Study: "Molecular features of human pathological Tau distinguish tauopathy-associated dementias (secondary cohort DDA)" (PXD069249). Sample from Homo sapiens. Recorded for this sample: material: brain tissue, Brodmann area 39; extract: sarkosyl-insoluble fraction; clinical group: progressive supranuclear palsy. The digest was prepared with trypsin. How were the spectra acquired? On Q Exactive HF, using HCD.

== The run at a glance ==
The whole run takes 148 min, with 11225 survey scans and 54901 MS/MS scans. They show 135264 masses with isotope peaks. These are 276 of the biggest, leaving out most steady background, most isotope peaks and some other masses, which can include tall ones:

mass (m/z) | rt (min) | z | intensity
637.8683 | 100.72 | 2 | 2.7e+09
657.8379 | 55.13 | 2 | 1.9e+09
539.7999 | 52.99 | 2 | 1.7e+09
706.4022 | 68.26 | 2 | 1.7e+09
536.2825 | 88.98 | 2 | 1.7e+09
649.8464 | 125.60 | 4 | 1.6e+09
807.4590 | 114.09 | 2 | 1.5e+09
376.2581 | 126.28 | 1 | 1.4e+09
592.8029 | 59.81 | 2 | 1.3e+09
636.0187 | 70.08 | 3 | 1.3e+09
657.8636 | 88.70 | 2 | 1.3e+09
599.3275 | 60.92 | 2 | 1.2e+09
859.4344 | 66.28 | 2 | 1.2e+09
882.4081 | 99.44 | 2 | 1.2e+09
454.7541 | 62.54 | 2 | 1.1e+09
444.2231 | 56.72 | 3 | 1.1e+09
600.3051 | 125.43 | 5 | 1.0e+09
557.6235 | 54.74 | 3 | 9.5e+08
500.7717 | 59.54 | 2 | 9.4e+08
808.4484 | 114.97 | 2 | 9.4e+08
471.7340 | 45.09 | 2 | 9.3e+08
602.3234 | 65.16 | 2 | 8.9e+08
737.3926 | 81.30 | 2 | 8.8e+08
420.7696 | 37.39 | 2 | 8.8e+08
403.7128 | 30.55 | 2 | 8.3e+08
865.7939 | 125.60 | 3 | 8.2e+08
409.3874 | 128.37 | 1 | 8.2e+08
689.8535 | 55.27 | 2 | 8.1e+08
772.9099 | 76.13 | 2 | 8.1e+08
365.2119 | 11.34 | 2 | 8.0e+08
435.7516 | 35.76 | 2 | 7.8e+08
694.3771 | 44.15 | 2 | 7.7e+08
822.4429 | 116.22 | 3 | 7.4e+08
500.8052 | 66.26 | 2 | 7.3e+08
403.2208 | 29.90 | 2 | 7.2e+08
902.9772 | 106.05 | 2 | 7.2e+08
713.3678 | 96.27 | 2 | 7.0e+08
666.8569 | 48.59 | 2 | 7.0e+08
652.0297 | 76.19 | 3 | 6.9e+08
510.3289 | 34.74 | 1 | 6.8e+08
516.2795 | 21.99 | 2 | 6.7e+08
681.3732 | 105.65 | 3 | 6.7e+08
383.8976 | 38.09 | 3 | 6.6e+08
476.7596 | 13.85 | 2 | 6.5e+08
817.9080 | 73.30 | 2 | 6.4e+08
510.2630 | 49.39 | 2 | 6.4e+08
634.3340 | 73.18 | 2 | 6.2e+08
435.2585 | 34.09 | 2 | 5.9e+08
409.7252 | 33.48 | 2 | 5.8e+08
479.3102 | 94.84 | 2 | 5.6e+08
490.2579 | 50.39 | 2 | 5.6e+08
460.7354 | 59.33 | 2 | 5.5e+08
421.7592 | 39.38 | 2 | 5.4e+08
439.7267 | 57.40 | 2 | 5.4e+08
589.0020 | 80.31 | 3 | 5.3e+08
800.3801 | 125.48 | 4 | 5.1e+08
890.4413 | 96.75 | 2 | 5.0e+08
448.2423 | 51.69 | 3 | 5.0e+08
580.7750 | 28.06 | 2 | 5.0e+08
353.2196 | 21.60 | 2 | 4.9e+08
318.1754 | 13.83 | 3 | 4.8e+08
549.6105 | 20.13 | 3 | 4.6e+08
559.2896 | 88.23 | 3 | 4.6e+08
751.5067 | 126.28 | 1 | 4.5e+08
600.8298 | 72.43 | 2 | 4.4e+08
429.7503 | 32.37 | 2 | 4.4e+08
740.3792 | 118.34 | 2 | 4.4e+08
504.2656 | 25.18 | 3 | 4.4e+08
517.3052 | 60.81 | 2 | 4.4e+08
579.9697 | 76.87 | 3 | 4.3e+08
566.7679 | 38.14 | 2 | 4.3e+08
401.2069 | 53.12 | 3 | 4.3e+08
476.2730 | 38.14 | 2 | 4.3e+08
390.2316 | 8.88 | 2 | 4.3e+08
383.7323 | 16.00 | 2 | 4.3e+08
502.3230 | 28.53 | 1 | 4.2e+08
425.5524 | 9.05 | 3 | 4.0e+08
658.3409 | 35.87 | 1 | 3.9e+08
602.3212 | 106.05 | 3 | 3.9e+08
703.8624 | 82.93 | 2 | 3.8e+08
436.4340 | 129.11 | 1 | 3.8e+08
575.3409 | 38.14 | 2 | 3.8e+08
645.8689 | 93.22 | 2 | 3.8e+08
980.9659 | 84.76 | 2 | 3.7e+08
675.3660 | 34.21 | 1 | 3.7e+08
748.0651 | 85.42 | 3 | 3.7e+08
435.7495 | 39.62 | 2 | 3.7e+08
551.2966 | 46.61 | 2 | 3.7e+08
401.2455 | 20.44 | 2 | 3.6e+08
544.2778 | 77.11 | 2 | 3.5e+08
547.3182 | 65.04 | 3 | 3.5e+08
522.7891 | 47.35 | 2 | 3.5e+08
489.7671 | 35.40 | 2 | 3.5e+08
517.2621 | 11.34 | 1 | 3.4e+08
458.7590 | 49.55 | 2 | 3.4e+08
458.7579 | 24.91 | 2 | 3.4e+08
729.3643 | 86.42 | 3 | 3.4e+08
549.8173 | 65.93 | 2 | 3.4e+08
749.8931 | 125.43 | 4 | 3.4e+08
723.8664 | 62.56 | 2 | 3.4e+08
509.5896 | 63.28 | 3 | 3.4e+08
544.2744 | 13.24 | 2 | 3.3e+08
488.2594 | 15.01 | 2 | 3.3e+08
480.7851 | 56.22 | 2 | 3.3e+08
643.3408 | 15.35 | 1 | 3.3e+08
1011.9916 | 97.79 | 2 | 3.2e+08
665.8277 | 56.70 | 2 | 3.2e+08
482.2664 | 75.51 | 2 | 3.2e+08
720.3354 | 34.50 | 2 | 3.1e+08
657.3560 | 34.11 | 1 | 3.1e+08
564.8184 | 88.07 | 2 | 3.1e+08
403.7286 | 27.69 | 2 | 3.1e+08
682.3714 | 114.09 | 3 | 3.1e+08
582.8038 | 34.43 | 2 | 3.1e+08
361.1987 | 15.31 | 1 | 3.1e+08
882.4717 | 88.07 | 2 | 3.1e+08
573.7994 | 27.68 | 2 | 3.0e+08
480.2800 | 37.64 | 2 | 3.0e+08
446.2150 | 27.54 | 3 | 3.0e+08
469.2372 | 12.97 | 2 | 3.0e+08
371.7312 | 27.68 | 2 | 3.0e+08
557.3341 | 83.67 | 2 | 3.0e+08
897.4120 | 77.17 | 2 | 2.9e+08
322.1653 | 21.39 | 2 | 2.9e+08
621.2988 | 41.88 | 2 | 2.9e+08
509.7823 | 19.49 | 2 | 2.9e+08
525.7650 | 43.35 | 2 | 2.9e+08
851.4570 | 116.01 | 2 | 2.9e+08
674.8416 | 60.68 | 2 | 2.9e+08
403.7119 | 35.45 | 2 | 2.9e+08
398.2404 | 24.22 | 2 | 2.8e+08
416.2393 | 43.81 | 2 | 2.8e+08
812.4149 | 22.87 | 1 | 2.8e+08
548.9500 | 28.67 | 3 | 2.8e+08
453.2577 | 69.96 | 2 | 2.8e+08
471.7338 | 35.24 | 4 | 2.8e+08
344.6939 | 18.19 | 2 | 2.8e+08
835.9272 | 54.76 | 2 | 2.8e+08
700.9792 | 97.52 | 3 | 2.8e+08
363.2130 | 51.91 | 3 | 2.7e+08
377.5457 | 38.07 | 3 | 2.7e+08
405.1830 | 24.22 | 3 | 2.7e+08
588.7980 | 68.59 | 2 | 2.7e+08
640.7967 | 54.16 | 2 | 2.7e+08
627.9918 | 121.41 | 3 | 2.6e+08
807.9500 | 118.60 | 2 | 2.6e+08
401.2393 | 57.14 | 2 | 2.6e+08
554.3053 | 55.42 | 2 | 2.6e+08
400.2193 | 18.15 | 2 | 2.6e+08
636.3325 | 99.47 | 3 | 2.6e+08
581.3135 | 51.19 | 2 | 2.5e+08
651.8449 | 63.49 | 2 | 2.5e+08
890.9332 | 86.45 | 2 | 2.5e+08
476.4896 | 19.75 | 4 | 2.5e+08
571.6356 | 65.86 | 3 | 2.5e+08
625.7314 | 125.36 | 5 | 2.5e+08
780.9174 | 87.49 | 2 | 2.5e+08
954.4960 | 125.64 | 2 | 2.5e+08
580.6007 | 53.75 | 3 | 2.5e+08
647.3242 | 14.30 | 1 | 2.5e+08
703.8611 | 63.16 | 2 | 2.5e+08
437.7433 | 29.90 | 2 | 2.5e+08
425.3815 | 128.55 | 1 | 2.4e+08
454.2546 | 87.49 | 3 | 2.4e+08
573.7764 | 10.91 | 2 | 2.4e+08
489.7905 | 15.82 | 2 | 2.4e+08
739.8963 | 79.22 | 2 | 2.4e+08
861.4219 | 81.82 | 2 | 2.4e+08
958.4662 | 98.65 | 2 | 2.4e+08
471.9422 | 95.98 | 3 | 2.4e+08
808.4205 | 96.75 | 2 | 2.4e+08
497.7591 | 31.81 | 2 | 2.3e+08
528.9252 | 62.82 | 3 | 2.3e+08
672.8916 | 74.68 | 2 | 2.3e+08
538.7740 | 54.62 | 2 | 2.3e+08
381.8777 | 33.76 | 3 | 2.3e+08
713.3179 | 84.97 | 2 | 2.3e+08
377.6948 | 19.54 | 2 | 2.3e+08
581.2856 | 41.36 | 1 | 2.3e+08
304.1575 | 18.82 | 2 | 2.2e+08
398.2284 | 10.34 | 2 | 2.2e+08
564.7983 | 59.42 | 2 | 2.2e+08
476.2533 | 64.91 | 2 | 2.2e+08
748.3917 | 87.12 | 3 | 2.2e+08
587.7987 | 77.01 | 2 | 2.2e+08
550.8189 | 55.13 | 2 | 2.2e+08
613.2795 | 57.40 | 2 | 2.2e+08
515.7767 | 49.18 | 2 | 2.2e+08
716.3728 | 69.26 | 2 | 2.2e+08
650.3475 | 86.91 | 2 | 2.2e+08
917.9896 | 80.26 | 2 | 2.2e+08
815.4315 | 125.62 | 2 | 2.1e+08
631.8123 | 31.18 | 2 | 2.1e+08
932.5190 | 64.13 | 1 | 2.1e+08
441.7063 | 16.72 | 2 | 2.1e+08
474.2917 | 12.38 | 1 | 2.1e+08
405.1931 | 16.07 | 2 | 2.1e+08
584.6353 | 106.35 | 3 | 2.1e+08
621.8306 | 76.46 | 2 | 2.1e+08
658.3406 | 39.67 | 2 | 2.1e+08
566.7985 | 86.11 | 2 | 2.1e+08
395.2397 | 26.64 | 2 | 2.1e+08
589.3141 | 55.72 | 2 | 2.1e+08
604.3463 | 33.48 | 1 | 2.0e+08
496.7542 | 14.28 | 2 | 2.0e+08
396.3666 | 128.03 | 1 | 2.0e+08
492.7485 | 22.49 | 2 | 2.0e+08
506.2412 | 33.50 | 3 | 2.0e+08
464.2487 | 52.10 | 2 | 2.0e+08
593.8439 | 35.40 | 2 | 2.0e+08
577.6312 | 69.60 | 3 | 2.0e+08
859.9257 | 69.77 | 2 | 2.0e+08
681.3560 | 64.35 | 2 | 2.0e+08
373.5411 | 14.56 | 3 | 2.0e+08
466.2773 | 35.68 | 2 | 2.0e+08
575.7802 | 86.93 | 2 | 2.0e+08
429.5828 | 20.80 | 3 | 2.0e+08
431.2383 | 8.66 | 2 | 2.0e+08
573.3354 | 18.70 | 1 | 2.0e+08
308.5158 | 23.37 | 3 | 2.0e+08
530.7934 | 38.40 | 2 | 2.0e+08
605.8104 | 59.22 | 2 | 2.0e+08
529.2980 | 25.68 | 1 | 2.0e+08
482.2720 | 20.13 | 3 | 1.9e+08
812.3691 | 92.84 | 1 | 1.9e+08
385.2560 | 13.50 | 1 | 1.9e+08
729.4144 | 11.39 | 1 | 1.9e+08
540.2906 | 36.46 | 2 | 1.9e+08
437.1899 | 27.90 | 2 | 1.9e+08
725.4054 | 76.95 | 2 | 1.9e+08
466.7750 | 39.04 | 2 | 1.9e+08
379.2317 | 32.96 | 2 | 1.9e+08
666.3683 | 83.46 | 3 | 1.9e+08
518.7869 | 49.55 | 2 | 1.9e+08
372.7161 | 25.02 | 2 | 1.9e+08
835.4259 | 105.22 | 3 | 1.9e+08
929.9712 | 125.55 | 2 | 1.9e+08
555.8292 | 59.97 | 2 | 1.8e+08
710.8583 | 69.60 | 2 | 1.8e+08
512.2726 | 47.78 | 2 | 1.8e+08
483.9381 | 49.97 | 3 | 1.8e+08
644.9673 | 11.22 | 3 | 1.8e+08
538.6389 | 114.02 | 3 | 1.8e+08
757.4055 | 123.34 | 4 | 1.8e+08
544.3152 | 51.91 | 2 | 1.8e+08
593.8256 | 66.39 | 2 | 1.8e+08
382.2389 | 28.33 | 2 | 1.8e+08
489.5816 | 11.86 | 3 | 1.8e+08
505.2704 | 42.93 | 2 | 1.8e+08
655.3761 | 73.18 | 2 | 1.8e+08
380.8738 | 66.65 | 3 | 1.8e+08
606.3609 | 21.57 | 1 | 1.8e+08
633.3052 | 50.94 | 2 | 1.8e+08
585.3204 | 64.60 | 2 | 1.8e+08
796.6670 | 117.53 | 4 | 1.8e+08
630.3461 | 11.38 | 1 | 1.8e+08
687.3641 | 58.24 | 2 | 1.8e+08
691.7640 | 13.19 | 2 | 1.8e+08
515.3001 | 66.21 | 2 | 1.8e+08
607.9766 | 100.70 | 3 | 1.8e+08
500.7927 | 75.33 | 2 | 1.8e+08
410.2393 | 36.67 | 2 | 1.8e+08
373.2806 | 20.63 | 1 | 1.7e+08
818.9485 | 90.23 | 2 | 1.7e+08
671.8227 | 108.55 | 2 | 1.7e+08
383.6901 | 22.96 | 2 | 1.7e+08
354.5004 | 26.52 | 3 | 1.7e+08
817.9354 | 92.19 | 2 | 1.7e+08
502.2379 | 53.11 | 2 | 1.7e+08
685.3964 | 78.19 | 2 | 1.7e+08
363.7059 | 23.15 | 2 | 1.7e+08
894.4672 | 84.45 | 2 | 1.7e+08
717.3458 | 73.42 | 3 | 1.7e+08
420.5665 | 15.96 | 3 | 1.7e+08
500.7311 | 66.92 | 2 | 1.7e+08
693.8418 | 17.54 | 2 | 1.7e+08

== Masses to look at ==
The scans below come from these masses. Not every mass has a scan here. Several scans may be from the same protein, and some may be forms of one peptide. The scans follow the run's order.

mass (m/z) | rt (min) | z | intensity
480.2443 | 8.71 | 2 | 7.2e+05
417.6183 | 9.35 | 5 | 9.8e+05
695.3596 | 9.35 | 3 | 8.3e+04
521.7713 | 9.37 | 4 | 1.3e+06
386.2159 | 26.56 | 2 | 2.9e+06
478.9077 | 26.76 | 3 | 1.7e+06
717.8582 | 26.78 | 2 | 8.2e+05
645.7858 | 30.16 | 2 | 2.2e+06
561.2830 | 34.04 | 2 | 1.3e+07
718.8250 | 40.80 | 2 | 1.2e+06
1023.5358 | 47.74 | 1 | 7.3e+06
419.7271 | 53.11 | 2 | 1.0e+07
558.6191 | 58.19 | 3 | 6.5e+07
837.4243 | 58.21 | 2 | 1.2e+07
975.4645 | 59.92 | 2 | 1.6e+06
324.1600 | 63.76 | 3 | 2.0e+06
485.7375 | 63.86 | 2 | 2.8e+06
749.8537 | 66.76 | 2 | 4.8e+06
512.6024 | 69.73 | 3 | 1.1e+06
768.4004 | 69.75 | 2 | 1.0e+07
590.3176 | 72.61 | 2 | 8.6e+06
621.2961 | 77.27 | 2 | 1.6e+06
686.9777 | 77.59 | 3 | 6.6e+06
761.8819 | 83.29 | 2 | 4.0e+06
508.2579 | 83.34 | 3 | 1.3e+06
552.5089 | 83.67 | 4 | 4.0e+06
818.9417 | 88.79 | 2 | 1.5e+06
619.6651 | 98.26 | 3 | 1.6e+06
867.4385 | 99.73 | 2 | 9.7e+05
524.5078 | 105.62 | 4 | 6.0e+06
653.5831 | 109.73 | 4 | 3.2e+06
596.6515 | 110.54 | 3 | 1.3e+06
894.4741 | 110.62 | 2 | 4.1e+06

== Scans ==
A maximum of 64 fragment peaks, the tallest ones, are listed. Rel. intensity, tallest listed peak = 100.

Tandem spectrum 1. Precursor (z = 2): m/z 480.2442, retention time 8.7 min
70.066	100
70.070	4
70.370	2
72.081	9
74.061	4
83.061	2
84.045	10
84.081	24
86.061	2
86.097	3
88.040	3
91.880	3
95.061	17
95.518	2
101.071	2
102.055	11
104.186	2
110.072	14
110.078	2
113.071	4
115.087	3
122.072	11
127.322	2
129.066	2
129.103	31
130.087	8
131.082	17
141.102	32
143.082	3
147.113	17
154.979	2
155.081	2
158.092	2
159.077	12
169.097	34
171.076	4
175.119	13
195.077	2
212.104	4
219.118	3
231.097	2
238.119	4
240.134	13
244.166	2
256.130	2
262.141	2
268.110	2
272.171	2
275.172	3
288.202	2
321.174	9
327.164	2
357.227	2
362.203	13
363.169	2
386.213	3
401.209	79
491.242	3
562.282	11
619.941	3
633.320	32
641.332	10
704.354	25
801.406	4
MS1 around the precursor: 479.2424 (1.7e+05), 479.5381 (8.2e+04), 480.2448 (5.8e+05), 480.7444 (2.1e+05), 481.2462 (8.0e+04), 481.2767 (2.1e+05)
Peak annotations:
mz,ion
70.066,immonium P
84.045,immonium E-H2O
84.081,immonium K-NH3
101.071,internal GA-CO
102.055,immonium E
115.087,internal AA-CO
129.066,internal GA
129.103,y1-H2O
130.087,y1-NH3
131.082,a2
141.102,internal PA-CO
143.082,internal AA
147.113,y1
159.077,b2
169.097,internal PA
238.119,b3-H2O
240.134,internal PAA
256.130,b3
275.172,y3
327.164,b4
362.203,y4
401.209,y9++
491.242,y5
562.282,y6
633.320,y7
704.354,y8
801.406,y9
Peptide matches:
#1 ASPAAAESGAK (prob. 0.99)
From: Myristoylated alanine-rich C-kinase substrate (MARCKS, P29966)

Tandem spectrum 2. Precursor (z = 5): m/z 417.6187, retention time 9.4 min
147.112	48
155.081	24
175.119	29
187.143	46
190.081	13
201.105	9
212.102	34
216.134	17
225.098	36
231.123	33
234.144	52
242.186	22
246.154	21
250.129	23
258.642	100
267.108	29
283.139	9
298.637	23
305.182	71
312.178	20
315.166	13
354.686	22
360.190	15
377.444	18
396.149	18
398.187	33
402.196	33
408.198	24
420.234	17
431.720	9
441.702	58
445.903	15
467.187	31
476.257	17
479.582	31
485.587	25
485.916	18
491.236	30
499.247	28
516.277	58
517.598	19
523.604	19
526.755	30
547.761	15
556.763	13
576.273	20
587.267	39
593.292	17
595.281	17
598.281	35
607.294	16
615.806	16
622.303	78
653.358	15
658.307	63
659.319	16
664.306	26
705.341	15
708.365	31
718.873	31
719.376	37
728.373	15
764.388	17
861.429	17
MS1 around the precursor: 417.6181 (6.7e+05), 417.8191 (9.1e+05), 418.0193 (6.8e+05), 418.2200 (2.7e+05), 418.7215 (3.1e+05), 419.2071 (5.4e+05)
Peak annotations:
mz,ion
147.112,y1
216.134,y2-H2O
234.144,y2
242.186,b2
250.129,y5-NH3++
258.642,y5++
283.139,internal PNA
305.182,y3
354.686,b6++
396.149,internal HEE
402.196,y4-NH3
408.198,y8-NH3++
431.720,b8++
467.187,internal HEEA
485.587,b13+++
499.247,y5-NH3
516.277,y5
523.604,b14+++
708.365,b6
718.873,b13-H2O++
719.376,b13-H2O++ M+1
Peptide matches:
#1 IKHEEAPGHRPTTNPNASK (prob. 0.90)
From: Cysteine and glycine-rich protein 1 (CSRP1, P21291)

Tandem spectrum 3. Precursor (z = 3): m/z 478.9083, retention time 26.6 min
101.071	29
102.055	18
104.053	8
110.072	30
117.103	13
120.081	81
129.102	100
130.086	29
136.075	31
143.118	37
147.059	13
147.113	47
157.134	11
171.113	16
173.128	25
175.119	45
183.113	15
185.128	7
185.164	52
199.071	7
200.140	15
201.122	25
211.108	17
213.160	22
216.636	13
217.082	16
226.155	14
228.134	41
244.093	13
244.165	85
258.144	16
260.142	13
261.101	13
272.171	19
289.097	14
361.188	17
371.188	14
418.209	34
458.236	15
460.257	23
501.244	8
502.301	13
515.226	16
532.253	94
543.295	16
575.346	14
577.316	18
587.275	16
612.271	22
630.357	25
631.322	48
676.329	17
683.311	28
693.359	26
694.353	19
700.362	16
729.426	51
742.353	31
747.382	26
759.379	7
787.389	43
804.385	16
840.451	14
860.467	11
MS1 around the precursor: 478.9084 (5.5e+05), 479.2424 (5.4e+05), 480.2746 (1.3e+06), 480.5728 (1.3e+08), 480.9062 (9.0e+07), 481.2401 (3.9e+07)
Peak annotations:
mz,ion
101.071,immonium Q
104.053,immonium M
129.102,y1-H2O
130.086,y1-NH3
147.113,y1
226.155,y2-H2O
244.165,y2
260.142,b2
361.188,b3
418.209,y3
460.257,b4
515.226,y4-NH3
532.253,y4
543.295,b5-H2O
587.275,b10-H2O++
631.322,y5
676.329,b6
742.353,y6-NH3
759.379,y6
804.385,b7
Peptide matches:
#1 KMTVTDQVNC(+71.04)PK (prob. 0.90)
From: Apolipoprotein D (APOD, P05090)

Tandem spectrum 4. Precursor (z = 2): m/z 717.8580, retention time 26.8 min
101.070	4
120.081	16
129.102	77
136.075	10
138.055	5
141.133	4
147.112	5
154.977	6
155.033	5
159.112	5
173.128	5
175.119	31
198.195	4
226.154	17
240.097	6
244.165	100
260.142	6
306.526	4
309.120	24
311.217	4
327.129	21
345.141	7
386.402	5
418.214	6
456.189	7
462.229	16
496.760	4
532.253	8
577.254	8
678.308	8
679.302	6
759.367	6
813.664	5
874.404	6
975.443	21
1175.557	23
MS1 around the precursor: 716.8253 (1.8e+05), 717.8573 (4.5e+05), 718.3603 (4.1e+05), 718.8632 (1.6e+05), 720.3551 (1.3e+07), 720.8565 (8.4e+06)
The same neutral mass as scan 3, at another charge and at about the same time. Recurring here: that scan's b2, y1, y2, y3 and y4.
Peak annotations:
mz,ion
101.070,immonium Q
129.102,y1-H2O
147.112,y1
226.154,y2-H2O
244.165,y2
260.142,b2
327.129,internal TDQ-H2O
345.141,internal TDQ
418.214,y3
532.253,y4
874.404,y7
975.443,y8
1175.557,y10
Peptide matches:
#1 KMTVTDQVNC(+71.04)PK (prob. 0.90)
From: Apolipoprotein D (APOD, P05090)

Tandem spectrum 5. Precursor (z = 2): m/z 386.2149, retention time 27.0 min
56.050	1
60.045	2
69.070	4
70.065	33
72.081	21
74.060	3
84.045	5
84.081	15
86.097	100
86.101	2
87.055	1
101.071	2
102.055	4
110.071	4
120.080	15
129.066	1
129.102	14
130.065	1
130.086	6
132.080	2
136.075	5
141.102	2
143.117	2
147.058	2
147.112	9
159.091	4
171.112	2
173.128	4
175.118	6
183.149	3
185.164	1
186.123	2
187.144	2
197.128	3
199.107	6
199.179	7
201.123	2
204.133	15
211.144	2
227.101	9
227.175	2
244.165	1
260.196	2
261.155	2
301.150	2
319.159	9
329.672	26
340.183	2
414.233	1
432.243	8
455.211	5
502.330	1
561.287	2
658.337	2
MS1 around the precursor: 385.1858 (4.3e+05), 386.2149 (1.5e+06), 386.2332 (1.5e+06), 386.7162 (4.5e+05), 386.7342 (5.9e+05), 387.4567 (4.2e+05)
Peak annotations:
mz,ion
70.065,immonium P
84.045,immonium E-H2O
84.081,immonium K-NH3
86.097,immonium L/I
102.055,immonium E
129.102,y1-H2O
130.086,y1-NH3
147.112,y1
183.149,a2
211.144,b2
260.196,y2
329.672,y6++
561.287,y5
658.337,y6
Peptide matches:
#1 IPGDELK (prob. 0.85)
#2 anything else (prob. 0.15)
From: E3 ubiquitin-protein ligase HERC2 (HERC2, O95714)

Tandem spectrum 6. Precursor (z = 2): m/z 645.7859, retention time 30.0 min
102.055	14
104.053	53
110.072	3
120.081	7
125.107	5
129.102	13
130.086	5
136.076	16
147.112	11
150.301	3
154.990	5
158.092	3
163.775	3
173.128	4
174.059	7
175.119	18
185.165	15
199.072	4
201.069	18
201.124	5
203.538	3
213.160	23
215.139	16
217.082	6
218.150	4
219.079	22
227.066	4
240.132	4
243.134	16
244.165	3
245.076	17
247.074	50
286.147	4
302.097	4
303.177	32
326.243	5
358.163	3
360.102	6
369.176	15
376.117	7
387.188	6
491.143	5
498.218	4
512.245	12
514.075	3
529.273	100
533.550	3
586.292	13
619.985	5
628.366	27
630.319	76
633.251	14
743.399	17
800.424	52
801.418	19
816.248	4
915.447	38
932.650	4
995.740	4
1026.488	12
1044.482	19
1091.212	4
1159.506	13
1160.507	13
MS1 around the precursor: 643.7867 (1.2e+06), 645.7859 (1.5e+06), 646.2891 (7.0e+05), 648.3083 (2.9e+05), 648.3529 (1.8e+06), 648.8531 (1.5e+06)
Peak annotations:
mz,ion
102.055,immonium E
104.053,immonium M
158.092,y1-NH3
175.119,y1
215.139,internal LT
217.082,internal N(+0.98)E-CO
219.079,a2
227.066,internal N(+0.98)E-H2O
245.076,internal N(+0.98)E
247.074,b2
286.147,y2-NH3
302.097,internal EDG
303.177,y2
360.102,internal N(+0.98)ED
376.117,b3
387.188,internal DGLT
491.143,b4
512.245,y4-NH3
529.273,y4
630.319,y5
743.399,y6
800.424,y7
915.447,y8
1026.488,y9-H2O
1044.482,y9
1159.506,y10
1160.507,y10 M+1
Peptide matches:
#1 MN(+0.98)EDGLTPEQR (prob. 0.99)
From: Visinin-like protein 1 (VSNL1, P62760)

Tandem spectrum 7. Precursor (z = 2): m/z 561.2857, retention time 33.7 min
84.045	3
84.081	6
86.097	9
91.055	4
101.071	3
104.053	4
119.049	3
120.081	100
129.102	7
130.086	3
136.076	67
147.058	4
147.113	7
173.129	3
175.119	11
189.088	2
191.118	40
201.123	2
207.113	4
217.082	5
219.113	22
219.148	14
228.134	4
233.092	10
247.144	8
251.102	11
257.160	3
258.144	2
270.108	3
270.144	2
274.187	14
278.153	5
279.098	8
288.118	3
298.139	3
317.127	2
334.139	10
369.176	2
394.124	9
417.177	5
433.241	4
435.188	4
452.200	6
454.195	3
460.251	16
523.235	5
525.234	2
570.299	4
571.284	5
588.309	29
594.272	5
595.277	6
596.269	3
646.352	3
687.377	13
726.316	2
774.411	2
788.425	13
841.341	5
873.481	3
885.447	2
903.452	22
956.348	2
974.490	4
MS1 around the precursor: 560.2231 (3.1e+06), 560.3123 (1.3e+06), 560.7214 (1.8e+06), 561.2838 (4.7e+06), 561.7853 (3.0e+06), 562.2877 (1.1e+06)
Peak annotations:
mz,ion
84.045,immonium E-H2O
101.071,immonium Q
120.081,immonium F
173.129,internal TV-CO
175.119,y1
189.088,internal DT-CO
191.118,a2
201.123,internal TV
217.082,internal DT
219.113,b2
228.134,internal VQ
257.160,y2-NH3
270.108,internal ADT-H2O
274.187,y2
288.118,internal ADT
334.139,b3
417.177,b4-H2O
435.188,b4
460.251,y4
570.299,y5-H2O
571.284,y5-NH3
588.309,y5
687.377,y6
788.425,y7
885.447,y8-H2O
903.452,y8
974.490,y9
Peptide matches:
#1 FADTVQGEVR (prob. 0.90)
From: Ketimine reductase mu-crystallin (CRYM, Q14894)

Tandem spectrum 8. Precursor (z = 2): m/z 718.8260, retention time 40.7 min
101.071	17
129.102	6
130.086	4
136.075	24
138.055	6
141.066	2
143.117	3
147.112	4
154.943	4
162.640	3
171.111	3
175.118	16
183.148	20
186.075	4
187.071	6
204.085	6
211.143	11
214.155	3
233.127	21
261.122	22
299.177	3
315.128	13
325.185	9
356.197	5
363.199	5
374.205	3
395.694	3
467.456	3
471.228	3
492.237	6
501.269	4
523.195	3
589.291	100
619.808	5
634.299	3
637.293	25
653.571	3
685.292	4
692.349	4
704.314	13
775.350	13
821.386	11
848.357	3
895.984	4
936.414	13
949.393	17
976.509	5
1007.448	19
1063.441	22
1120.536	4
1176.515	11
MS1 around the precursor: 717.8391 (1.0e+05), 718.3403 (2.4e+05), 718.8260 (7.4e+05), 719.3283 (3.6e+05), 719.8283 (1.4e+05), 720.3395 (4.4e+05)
Peak annotations:
mz,ion
136.075,immonium Y
175.118,y1
183.148,internal PL-CO
187.071,internal AD
211.143,internal PL
233.127,a2
261.122,b2
325.185,internal PLN
356.197,b3-H2O
374.205,b3
471.228,b4-NH3
492.237,y4
589.291,y5
637.293,y11++
685.292,internal PLNC(+71.04)AD
704.314,y6
775.350,y7
848.357,b7
949.393,y8
1063.441,y9
1176.515,y10
Peptide matches:
#1 YPLNC(+71.04)ADPTSER (prob. 0.90)
From: Tyrosine-protein phosphatase non-receptor type 11 (PTPN11, Q06124)

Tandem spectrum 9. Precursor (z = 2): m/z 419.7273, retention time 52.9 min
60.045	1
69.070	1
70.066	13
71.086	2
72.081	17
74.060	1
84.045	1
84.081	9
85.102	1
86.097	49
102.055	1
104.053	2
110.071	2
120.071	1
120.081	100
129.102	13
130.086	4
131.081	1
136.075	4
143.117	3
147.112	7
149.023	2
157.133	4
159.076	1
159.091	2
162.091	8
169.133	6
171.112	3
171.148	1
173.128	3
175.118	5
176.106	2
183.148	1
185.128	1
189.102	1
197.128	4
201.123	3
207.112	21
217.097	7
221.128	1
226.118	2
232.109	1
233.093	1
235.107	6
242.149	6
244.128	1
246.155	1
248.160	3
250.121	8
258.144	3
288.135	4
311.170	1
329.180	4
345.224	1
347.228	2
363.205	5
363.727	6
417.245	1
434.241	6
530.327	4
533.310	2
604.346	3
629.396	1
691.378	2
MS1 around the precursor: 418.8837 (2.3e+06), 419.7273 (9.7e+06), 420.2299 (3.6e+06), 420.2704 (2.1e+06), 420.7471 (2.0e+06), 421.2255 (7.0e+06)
Peak annotations:
mz,ion
60.045,immonium S
72.081,immonium V
84.081,immonium K-NH3
86.097,immonium L/I
120.081,immonium F
129.102,y1-H2O
130.086,y1-NH3
131.081,internal SA-CO
143.117,internal AV-CO
147.112,y1
157.133,internal AL-CO
159.076,internal SA
171.112,internal AV
185.128,internal AL
207.112,a2
217.097,b2-H2O
232.109,y2-H2O
233.093,y2-NH3
235.107,b2
242.149,internal AVA
250.121,y2
258.144,internal SAV
288.135,b3-H2O
329.180,internal SAVA
363.205,y3
434.241,y4
533.310,y5
604.346,y6
691.378,y7
Peptide matches:
#1 FSAVALCK (prob. 0.99)
From: Ubiquitin carboxyl-terminal hydrolase isozyme L1 (UCHL1, P09936)

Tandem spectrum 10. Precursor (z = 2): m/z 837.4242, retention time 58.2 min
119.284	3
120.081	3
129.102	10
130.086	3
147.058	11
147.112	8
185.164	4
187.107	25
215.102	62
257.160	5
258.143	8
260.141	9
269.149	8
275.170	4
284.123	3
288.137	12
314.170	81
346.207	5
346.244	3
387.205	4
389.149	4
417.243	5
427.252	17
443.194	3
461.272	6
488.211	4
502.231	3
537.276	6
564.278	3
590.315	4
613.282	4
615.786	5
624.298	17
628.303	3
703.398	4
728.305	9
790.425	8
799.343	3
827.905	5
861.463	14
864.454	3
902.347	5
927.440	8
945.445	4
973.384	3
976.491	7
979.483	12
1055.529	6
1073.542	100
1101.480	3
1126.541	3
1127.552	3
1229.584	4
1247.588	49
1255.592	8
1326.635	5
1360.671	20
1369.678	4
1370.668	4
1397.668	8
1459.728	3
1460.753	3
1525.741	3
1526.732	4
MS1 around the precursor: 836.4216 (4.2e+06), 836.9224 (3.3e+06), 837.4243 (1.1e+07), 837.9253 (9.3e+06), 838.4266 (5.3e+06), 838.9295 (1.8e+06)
Peak annotations:
mz,ion
129.102,y1-H2O
130.086,y1-NH3
147.112,y1
187.107,a2
215.102,b2
260.141,internal IC(+71.04)-CO
284.123,internal PDA
288.137,internal IC(+71.04)
314.170,b3
346.244,y3
387.205,y7-NH3++
427.252,b4
461.272,y4
537.276,y10++
590.315,y5
613.282,internal PDASLE
615.786,y11-NH3++
624.298,y11++
703.398,y6
790.425,y7
861.463,y8
976.491,y9
1055.529,y10-H2O
1073.542,y10
1229.584,y11-H2O
1247.588,y11
1360.671,y12
1459.728,y13
Peptide matches:
#1 DVVIC(+71.04)PDASLEDAKK (prob. 0.90)
From: Parkinson disease protein 7 (PARK7, Q99497)

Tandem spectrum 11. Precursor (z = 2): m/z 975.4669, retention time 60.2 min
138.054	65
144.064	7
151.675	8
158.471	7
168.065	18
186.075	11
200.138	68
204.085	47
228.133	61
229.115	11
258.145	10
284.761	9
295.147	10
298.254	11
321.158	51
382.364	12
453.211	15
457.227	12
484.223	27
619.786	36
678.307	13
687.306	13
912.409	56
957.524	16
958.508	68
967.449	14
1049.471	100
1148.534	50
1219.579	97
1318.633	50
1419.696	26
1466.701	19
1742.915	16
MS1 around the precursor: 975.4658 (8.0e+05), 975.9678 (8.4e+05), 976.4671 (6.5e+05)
Peak annotations:
mz,ion
200.138,a2
228.133,b2
321.158,y2
484.223,y3
912.409,y7
1049.471,y8
1148.534,y9
1219.579,y10
1318.633,y11
1419.696,y12
1466.701,b14
Peptide matches:
#1 NLDSTTVAVHGEEIYC(+71.04)K (prob. 0.75)
#2 anything else (prob. 0.25)
From: Cysteine and glycine-rich protein 1 (CSRP1, P21291), if the peptide is right

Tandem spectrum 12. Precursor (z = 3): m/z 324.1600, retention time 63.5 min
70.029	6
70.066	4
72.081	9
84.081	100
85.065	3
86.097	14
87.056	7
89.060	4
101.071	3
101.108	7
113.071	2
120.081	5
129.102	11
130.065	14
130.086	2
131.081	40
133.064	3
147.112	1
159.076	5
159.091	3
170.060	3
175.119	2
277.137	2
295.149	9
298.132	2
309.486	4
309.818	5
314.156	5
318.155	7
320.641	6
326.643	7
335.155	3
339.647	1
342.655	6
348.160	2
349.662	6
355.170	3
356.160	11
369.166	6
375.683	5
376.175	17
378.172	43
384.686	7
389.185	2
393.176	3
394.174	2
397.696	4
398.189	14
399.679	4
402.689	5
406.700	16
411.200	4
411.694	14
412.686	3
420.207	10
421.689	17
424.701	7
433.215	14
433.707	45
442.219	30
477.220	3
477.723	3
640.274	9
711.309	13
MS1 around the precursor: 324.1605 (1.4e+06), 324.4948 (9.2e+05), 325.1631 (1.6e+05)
Peak annotations:
mz,ion
84.081,immonium K-NH3
101.071,immonium Q
101.108,a1
129.102,y1-H2O
130.086,y1-NH3
147.112,y1
318.155,prec-H2O+++
339.647,b6-NH3++
348.160,b6++
349.662,y5++
369.166,y6-H2O++
378.172,y6++
389.185,y3-H2O
412.686,b7++
421.689,y7++
Peptide matches:
#1 KSGYQMEK (prob. 0.95)
From: CCA tRNA nucleotidyltransferase 1, mitochondrial (TRNT1, Q96Q11)

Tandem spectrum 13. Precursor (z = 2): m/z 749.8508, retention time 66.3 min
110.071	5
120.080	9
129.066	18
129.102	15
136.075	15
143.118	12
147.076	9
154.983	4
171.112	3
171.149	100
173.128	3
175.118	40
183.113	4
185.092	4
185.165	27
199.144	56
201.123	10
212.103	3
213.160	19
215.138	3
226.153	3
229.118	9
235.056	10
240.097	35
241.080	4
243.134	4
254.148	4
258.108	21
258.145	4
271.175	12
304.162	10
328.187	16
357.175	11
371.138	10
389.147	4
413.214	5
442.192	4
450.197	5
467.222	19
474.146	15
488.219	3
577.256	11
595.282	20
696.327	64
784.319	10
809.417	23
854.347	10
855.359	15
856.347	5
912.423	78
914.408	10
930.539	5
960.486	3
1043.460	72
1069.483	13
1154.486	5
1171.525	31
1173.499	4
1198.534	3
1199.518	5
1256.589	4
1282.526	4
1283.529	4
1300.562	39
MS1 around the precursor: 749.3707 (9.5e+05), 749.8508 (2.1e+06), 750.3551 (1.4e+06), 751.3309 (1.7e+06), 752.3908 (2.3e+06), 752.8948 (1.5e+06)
Peak annotations:
mz,ion
136.075,immonium Y
171.149,a2
175.118,y1
199.144,b2
201.123,internal VE-CO
215.138,internal IT
229.118,internal VE
235.056,internal MC
240.097,internal EQ-H2O
258.108,internal EQ
304.162,y2
328.187,b3
357.175,internal VEQ
371.138,internal EQM-H2O
389.147,internal EQM
450.197,y3-NH3
467.222,y3
488.219,internal VEQM
577.256,y9-H2O++
595.282,y4
696.327,y5
809.417,y6
912.423,y7
1043.460,y8
1154.486,y9-NH3
1171.525,y9
1283.529,y10-NH3
1300.562,y10
Peptide matches:
#1 VVEQMCITQYER (prob. 0.90)
From: Major prion protein (PRNP, P04156)

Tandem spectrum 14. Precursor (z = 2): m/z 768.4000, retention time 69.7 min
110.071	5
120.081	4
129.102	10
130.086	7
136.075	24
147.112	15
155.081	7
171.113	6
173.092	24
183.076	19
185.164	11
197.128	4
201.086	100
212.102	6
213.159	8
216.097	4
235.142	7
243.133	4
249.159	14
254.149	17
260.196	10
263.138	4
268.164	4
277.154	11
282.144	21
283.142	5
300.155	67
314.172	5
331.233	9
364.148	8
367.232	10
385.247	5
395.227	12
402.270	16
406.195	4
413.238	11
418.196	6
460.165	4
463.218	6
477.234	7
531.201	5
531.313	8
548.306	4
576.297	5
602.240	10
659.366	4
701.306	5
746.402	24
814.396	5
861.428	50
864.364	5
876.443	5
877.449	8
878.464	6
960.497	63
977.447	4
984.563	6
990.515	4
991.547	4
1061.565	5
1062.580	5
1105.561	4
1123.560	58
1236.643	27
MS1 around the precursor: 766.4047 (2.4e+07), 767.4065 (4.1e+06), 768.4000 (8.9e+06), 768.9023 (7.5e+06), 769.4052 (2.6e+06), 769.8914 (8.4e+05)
Peak annotations:
mz,ion
129.102,y1-H2O
130.086,y1-NH3
136.075,immonium Y
147.112,y1
171.113,internal AV
173.092,a2
183.076,b2-H2O
185.164,internal VL-CO
201.086,b2
213.159,internal VL
216.097,internal SQ
235.142,internal YV-CO
249.159,internal LY-CO
260.196,y2
263.138,internal YV
277.154,internal LY
282.144,b3-H2O
300.155,b3
331.233,y3
385.247,y4-NH3
395.227,b4-H2O
402.270,y4
413.238,b4
460.165,internal DSQE
531.313,y5
548.306,a5
576.297,b5
659.366,y6
746.402,y7
861.428,y8
960.497,y9
1123.560,y10
1236.643,y11
Peptide matches:
#1 EAVLYVDSQEAALK (prob. 0.99)
From: Ketimine reductase mu-crystallin (CRYM, Q14894)

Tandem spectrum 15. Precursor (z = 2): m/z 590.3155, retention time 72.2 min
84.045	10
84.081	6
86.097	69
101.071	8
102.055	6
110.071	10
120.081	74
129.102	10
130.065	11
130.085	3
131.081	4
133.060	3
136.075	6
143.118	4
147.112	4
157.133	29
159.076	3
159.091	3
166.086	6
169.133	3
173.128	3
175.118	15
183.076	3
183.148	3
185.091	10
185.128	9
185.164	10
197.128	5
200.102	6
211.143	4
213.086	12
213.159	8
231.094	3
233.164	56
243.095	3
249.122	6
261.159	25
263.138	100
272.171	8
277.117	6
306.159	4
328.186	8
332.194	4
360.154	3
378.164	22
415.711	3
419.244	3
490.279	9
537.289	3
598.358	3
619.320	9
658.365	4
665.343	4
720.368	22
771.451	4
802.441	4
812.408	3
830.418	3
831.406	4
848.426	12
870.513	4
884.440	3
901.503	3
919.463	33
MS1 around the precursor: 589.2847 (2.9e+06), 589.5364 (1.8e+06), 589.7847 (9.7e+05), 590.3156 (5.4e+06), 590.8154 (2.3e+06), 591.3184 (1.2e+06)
Peak annotations:
mz,ion
86.097,immonium L/I
110.071,immonium H
120.081,immonium F
157.133,internal LA-CO
175.118,y1
185.128,internal LA
200.102,internal AGA
233.164,a2
261.159,b2
332.194,b3
415.711,y7-H2O++
598.358,b6-H2O
720.368,y5
830.418,y7-H2O
831.406,y7-NH3
848.426,y7
919.463,y8
Peptide matches:
#1 FLAGARDHHR (prob. 0.70)
#2 anything else (prob. 0.30)
From: Isoform 2 of PIH1 domain-containing protein 1 (PIH1D1, Q9NWS0-2), if the peptide is right

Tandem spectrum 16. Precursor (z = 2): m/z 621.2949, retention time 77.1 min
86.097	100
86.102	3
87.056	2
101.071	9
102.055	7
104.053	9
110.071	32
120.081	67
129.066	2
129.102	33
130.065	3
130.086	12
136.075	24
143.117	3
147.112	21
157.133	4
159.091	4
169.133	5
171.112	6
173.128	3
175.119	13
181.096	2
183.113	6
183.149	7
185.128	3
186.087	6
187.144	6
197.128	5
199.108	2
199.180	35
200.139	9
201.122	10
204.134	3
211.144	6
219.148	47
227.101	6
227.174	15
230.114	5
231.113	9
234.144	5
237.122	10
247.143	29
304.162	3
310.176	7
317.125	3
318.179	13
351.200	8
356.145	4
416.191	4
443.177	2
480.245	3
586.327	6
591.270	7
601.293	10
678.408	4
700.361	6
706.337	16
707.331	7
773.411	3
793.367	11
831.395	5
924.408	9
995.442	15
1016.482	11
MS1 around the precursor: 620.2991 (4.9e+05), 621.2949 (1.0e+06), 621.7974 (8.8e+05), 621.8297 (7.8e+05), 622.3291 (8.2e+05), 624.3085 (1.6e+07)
Peak annotations:
mz,ion
102.055,immonium E
104.053,immonium M
120.081,immonium F
129.102,y1-H2O
130.086,y1-NH3
147.112,y1
204.134,y2
219.148,a2
247.143,b2
318.179,b3
351.200,y3
356.145,internal PEE
443.177,internal SPEE
480.245,y4
591.270,y5-H2O
706.337,y6
793.367,y7
924.408,y8
995.442,y9
Peptide matches:
#1 VFAMSPEEFGK (prob. 0.99)
From: Dematin (DMTN, Q08495)

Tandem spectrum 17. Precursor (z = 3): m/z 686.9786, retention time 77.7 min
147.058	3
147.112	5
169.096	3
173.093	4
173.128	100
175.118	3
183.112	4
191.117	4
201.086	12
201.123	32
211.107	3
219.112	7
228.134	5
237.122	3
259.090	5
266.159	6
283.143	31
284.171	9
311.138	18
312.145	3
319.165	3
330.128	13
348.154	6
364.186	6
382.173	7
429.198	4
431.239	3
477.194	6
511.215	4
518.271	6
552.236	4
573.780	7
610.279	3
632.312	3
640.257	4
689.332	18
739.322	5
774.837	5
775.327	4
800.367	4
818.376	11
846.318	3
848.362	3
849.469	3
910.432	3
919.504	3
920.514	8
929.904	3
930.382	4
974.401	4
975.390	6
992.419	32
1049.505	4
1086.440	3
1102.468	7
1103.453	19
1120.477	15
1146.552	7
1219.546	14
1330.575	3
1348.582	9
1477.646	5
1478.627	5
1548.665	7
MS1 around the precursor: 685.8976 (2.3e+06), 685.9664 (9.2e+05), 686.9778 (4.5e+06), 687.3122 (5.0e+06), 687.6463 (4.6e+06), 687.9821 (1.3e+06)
Peak annotations:
mz,ion
147.112,y1
173.093,internal AE-CO
173.128,a2
183.112,b2-H2O
191.117,internal FA-CO
201.086,internal AE
201.123,b2
219.112,internal FA
228.134,internal VQ
259.090,internal EE
266.159,y2-H2O
283.143,internal YF-CO
284.171,y2
311.138,internal YF
330.128,internal AEE
348.154,internal FAE
364.186,b3
382.173,internal YFA
429.198,internal AEEV
431.239,y3
477.194,internal FAEE
511.215,internal YFAE
518.271,y4
552.236,y9-NH3++
610.279,y10++
632.312,y5
689.332,y6
739.322,y12++
774.837,y13++
800.367,y7-H2O
818.376,y7
848.362,y14++
929.904,y15++
974.401,y8-H2O
975.390,y8-NH3
992.419,y8
1102.468,y9-H2O
1103.453,y9-NH3
1120.477,y9
1219.546,y10
1330.575,y11-H2O
1348.582,y11
1477.646,y12
1548.665,y13
Peptide matches:
#1 TVYFAEEVQC(+71.04)EGNSFHK (prob. 0.90)
From: Cysteine and glycine-rich protein 1 (CSRP1, P21291)

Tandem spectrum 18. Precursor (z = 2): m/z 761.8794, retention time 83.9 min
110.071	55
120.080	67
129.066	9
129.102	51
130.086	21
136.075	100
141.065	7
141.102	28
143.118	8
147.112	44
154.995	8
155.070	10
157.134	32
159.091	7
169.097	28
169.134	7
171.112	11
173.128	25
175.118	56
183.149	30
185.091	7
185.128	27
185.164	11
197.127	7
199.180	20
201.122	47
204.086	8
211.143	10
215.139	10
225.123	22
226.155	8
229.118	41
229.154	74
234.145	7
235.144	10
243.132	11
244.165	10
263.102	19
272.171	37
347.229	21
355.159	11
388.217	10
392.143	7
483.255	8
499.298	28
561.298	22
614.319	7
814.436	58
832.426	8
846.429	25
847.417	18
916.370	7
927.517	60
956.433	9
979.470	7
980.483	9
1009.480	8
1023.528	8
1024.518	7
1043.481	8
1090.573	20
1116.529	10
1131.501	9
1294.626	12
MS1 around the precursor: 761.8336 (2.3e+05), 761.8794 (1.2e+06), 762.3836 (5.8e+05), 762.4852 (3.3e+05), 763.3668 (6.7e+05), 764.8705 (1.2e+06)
Peak annotations:
mz,ion
136.075,immonium Y
175.118,y1
201.122,a2
229.118,b2
272.171,y2
499.298,y4
614.319,y5
814.436,y7
927.517,y8
1090.573,y9
1294.626,y11
Peptide matches:
#1 VECTYISIDQVPR (prob. 0.99)
From: Secernin-1 (SCRN1, Q12765)

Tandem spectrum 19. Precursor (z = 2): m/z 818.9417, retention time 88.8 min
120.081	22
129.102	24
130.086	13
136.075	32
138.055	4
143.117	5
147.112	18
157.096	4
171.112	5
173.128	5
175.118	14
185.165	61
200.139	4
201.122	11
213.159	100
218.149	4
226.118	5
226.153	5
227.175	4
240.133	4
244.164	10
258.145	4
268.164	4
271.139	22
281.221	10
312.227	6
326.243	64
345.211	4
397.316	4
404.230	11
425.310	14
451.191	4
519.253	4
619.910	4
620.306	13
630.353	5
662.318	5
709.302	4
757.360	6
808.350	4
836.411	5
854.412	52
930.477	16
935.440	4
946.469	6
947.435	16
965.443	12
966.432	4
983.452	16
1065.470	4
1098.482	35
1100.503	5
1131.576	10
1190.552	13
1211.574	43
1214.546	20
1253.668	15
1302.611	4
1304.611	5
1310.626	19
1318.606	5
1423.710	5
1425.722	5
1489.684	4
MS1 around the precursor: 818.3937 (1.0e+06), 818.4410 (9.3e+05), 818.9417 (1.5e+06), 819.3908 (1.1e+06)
Peak annotations: none made
Peptide matches: unassigned

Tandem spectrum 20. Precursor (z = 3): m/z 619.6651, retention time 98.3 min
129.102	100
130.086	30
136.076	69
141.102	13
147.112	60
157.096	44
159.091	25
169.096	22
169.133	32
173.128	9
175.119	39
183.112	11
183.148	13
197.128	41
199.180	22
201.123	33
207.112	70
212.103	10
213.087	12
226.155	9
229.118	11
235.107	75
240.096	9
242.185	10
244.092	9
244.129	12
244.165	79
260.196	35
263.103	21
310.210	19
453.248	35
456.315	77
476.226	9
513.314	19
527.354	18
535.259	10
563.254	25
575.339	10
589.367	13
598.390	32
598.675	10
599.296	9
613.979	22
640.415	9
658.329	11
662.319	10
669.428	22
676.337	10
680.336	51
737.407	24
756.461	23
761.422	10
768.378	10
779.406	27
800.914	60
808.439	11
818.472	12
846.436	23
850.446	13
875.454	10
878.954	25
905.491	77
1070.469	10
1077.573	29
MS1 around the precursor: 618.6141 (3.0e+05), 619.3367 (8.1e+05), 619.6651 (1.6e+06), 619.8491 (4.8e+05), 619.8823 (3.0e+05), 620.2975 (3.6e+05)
Peak annotations:
mz,ion
129.102,a2
130.086,y1-NH3
147.112,y1
157.096,b2
242.185,y2-H2O
244.092,internal GAD
260.196,y2
310.210,internal PVI
456.315,y4
527.354,y5
598.390,y6
662.319,b7-H2O
669.428,y7
680.336,b7
756.461,y8
779.406,b8
846.436,b18-H2O++
850.446,y17++
878.954,y18++
1077.573,y11
Peptide matches:
#1 VGADLSHVFCASAAAPVIK at M+1 (prob. 0.99)
From: ATP-dependent (S)-NAD(P)H-hydrate dehydratase (NAXD, Q8IW45)

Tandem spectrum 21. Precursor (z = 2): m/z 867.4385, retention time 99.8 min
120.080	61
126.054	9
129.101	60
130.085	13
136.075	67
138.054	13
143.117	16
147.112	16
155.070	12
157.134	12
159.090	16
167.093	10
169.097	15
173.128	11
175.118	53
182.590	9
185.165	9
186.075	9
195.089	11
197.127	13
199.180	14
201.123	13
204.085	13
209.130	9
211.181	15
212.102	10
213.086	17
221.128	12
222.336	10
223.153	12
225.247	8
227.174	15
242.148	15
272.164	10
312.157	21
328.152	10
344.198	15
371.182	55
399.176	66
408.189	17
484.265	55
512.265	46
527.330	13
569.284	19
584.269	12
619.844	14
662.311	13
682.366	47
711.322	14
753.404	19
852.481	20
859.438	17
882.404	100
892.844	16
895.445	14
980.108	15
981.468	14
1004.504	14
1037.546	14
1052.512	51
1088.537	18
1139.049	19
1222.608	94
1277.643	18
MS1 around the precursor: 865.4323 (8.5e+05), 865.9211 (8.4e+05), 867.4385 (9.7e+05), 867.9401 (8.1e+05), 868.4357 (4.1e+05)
Peak annotations:
mz,ion
120.080,immonium F
129.101,y1-H2O
130.085,y1-NH3
136.075,immonium Y
147.112,y1
167.093,internal GH-CO
195.089,internal GH
197.127,internal VP
213.086,internal PD
242.148,internal GIA
312.157,internal VPD
371.182,a4
399.176,b4
408.189,y4
484.265,a5
512.265,b5
569.284,b6
682.366,b7
753.404,b8
852.481,b9
882.404,y8
981.468,y9
1052.512,y10
1222.608,y12
Peptide matches:
#1 GFGHIGIAVPDVYSACK (prob. 0.99)
From: Lactoylglutathione lyase (GLO1, Q04760)

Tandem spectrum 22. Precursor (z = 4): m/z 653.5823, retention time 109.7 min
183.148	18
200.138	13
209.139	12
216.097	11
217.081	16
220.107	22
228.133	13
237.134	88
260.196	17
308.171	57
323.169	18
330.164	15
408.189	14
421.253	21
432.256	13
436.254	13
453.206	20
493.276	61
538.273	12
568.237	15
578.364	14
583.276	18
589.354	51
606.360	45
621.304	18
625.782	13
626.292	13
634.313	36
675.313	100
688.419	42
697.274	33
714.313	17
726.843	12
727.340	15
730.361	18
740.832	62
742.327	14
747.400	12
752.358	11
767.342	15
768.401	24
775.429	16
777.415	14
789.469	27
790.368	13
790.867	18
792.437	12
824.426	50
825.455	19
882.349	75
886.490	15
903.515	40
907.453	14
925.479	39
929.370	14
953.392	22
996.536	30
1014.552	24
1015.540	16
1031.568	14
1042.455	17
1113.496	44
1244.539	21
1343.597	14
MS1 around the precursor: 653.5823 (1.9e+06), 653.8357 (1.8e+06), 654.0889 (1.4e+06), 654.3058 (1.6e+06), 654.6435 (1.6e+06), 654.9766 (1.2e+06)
Peak annotations:
mz,ion
209.139,a2
237.134,b2
260.196,y2
308.171,b3
330.164,internal SEL
421.253,b4
589.354,y5
634.313,b6-H2O
675.313,b12++
688.419,y6
740.832,b13++
767.342,b7
789.469,y7
790.368,b14++
790.867,b14++ M+1
886.490,y8-NH3
903.515,y8
1031.568,y9
Peptide matches:
#1 VHAIQCDVRDPDMVQNTVSELIK at M+1 (prob. 0.99)
From: 2,4-dienoyl-CoA reductase [(3E)-enoyl-CoA-producing], mitochondrial (DECR1, Q16698)

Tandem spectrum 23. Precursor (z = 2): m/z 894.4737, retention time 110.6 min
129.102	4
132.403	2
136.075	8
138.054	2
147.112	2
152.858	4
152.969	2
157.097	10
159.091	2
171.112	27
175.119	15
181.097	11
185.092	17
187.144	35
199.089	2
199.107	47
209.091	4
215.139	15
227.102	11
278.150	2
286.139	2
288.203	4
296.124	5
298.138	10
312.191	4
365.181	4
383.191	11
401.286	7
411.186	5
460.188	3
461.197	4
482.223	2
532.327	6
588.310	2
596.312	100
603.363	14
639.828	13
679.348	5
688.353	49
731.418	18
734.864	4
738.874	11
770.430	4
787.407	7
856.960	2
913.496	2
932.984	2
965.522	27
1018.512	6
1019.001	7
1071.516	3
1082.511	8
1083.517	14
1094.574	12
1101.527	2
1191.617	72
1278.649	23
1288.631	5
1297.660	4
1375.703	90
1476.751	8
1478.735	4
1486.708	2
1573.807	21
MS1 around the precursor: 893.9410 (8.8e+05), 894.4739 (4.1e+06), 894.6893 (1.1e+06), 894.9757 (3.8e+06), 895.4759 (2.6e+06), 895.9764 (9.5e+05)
Peak annotations:
mz,ion
136.075,immonium Y
157.097,internal PS-CO
171.112,internal PT-CO
175.119,y1
181.097,internal PT-H2O
185.092,internal PS
187.144,a2
199.107,internal PT
209.091,internal PE-H2O
215.139,b2
227.102,internal PE
286.139,internal TPS
288.203,y2
298.138,internal PEA
312.191,b3
383.191,internal PTPS
401.286,y3
411.186,internal PSPE
482.223,internal PSPEA
532.327,y4
596.312,y10++
603.363,y5
639.828,y11++
679.348,y12-H2O++
688.353,y12++
731.418,y6
738.874,y13++
787.407,y14++
965.522,y8
1094.574,y9
1191.617,y10
1278.649,y11
1375.703,y12
1476.751,y13
1573.807,y14
Peptide matches:
#1 TLPTPSPEAYQAMLLR (prob. 0.99)
From: Glutathione S-transferase theta-2B (GSTT2B, P0CG30) (or a close relative)

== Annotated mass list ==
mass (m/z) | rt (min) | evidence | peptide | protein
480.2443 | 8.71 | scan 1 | ASPAAAESGAK | MARCKS
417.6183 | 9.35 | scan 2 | IKHEEAPGHRPTTNPNASK | CSRP1
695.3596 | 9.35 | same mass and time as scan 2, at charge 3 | IKHEEAPGHRPTTNPNASK | CSRP1
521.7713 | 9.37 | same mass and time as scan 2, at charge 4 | IKHEEAPGHRPTTNPNASK | CSRP1
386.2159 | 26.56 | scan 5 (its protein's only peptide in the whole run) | IPGDELK | HERC2 (rests on one peptide)
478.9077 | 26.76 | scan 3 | KMTVTDQVNC(+71.04)PK | APOD
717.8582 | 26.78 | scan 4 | KMTVTDQVNC(+71.04)PK | APOD
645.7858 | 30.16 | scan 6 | MN(+0.98)EDGLTPEQR | VSNL1
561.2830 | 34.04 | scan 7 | FADTVQGEVR | CRYM
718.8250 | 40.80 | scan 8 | YPLNC(+71.04)ADPTSER | PTPN11
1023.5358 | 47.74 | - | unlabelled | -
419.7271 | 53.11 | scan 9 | FSAVALCK | UCHL1
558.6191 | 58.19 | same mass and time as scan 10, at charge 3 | DVVIC(+71.04)PDASLEDAKK | PARK7
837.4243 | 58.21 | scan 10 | DVVIC(+71.04)PDASLEDAKK | PARK7
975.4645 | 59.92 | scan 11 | NLDSTTVAVHGEEIYC(+71.04)K (uncertain) | CSRP1, if the peptide is right
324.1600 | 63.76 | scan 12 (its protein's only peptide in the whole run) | KSGYQMEK | TRNT1 (rests on one peptide)
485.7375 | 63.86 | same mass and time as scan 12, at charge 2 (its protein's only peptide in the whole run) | KSGYQMEK | TRNT1 (rests on one peptide)
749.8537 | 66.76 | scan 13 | VVEQMCITQYER | PRNP
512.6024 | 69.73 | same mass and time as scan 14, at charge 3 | EAVLYVDSQEAALK | CRYM
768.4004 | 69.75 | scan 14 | EAVLYVDSQEAALK | CRYM
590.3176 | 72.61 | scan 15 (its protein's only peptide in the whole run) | FLAGARDHHR (uncertain) | PIH1D1, if the peptide is right (rests on one peptide)
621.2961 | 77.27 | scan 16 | VFAMSPEEFGK | DMTN
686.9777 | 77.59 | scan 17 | TVYFAEEVQC(+71.04)EGNSFHK | CSRP1
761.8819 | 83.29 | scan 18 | VECTYISIDQVPR | SCRN1
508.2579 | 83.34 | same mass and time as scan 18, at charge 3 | VECTYISIDQVPR | SCRN1
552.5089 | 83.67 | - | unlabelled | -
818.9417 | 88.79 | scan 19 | unlabelled | -
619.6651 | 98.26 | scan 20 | VGADLSHVFCASAAAPVIK at M+1 | NAXD
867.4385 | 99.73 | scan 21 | GFGHIGIAVPDVYSACK | GLO1
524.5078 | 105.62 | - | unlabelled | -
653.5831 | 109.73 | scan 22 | VHAIQCDVRDPDMVQNTVSELIK at M+1 | DECR1
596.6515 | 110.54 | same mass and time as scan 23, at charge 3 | TLPTPSPEAYQAMLLR | GSTT2B (or a close relative)
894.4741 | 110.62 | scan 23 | TLPTPSPEAYQAMLLR | GSTT2B (or a close relative)

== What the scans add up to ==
- Scans 2 and 17: 2 peptides of Cysteine and glycine-rich protein 1 (CSRP1, P21291). These scans cover residues 16-32 and 90-108 of its 193 residues. Scan 11 may belong here too.
- Scans 7 and 14: 2 peptides of Ketimine reductase mu-crystallin (CRYM, Q14894). These scans cover residues 177-186 and 243-256 of its 314 residues.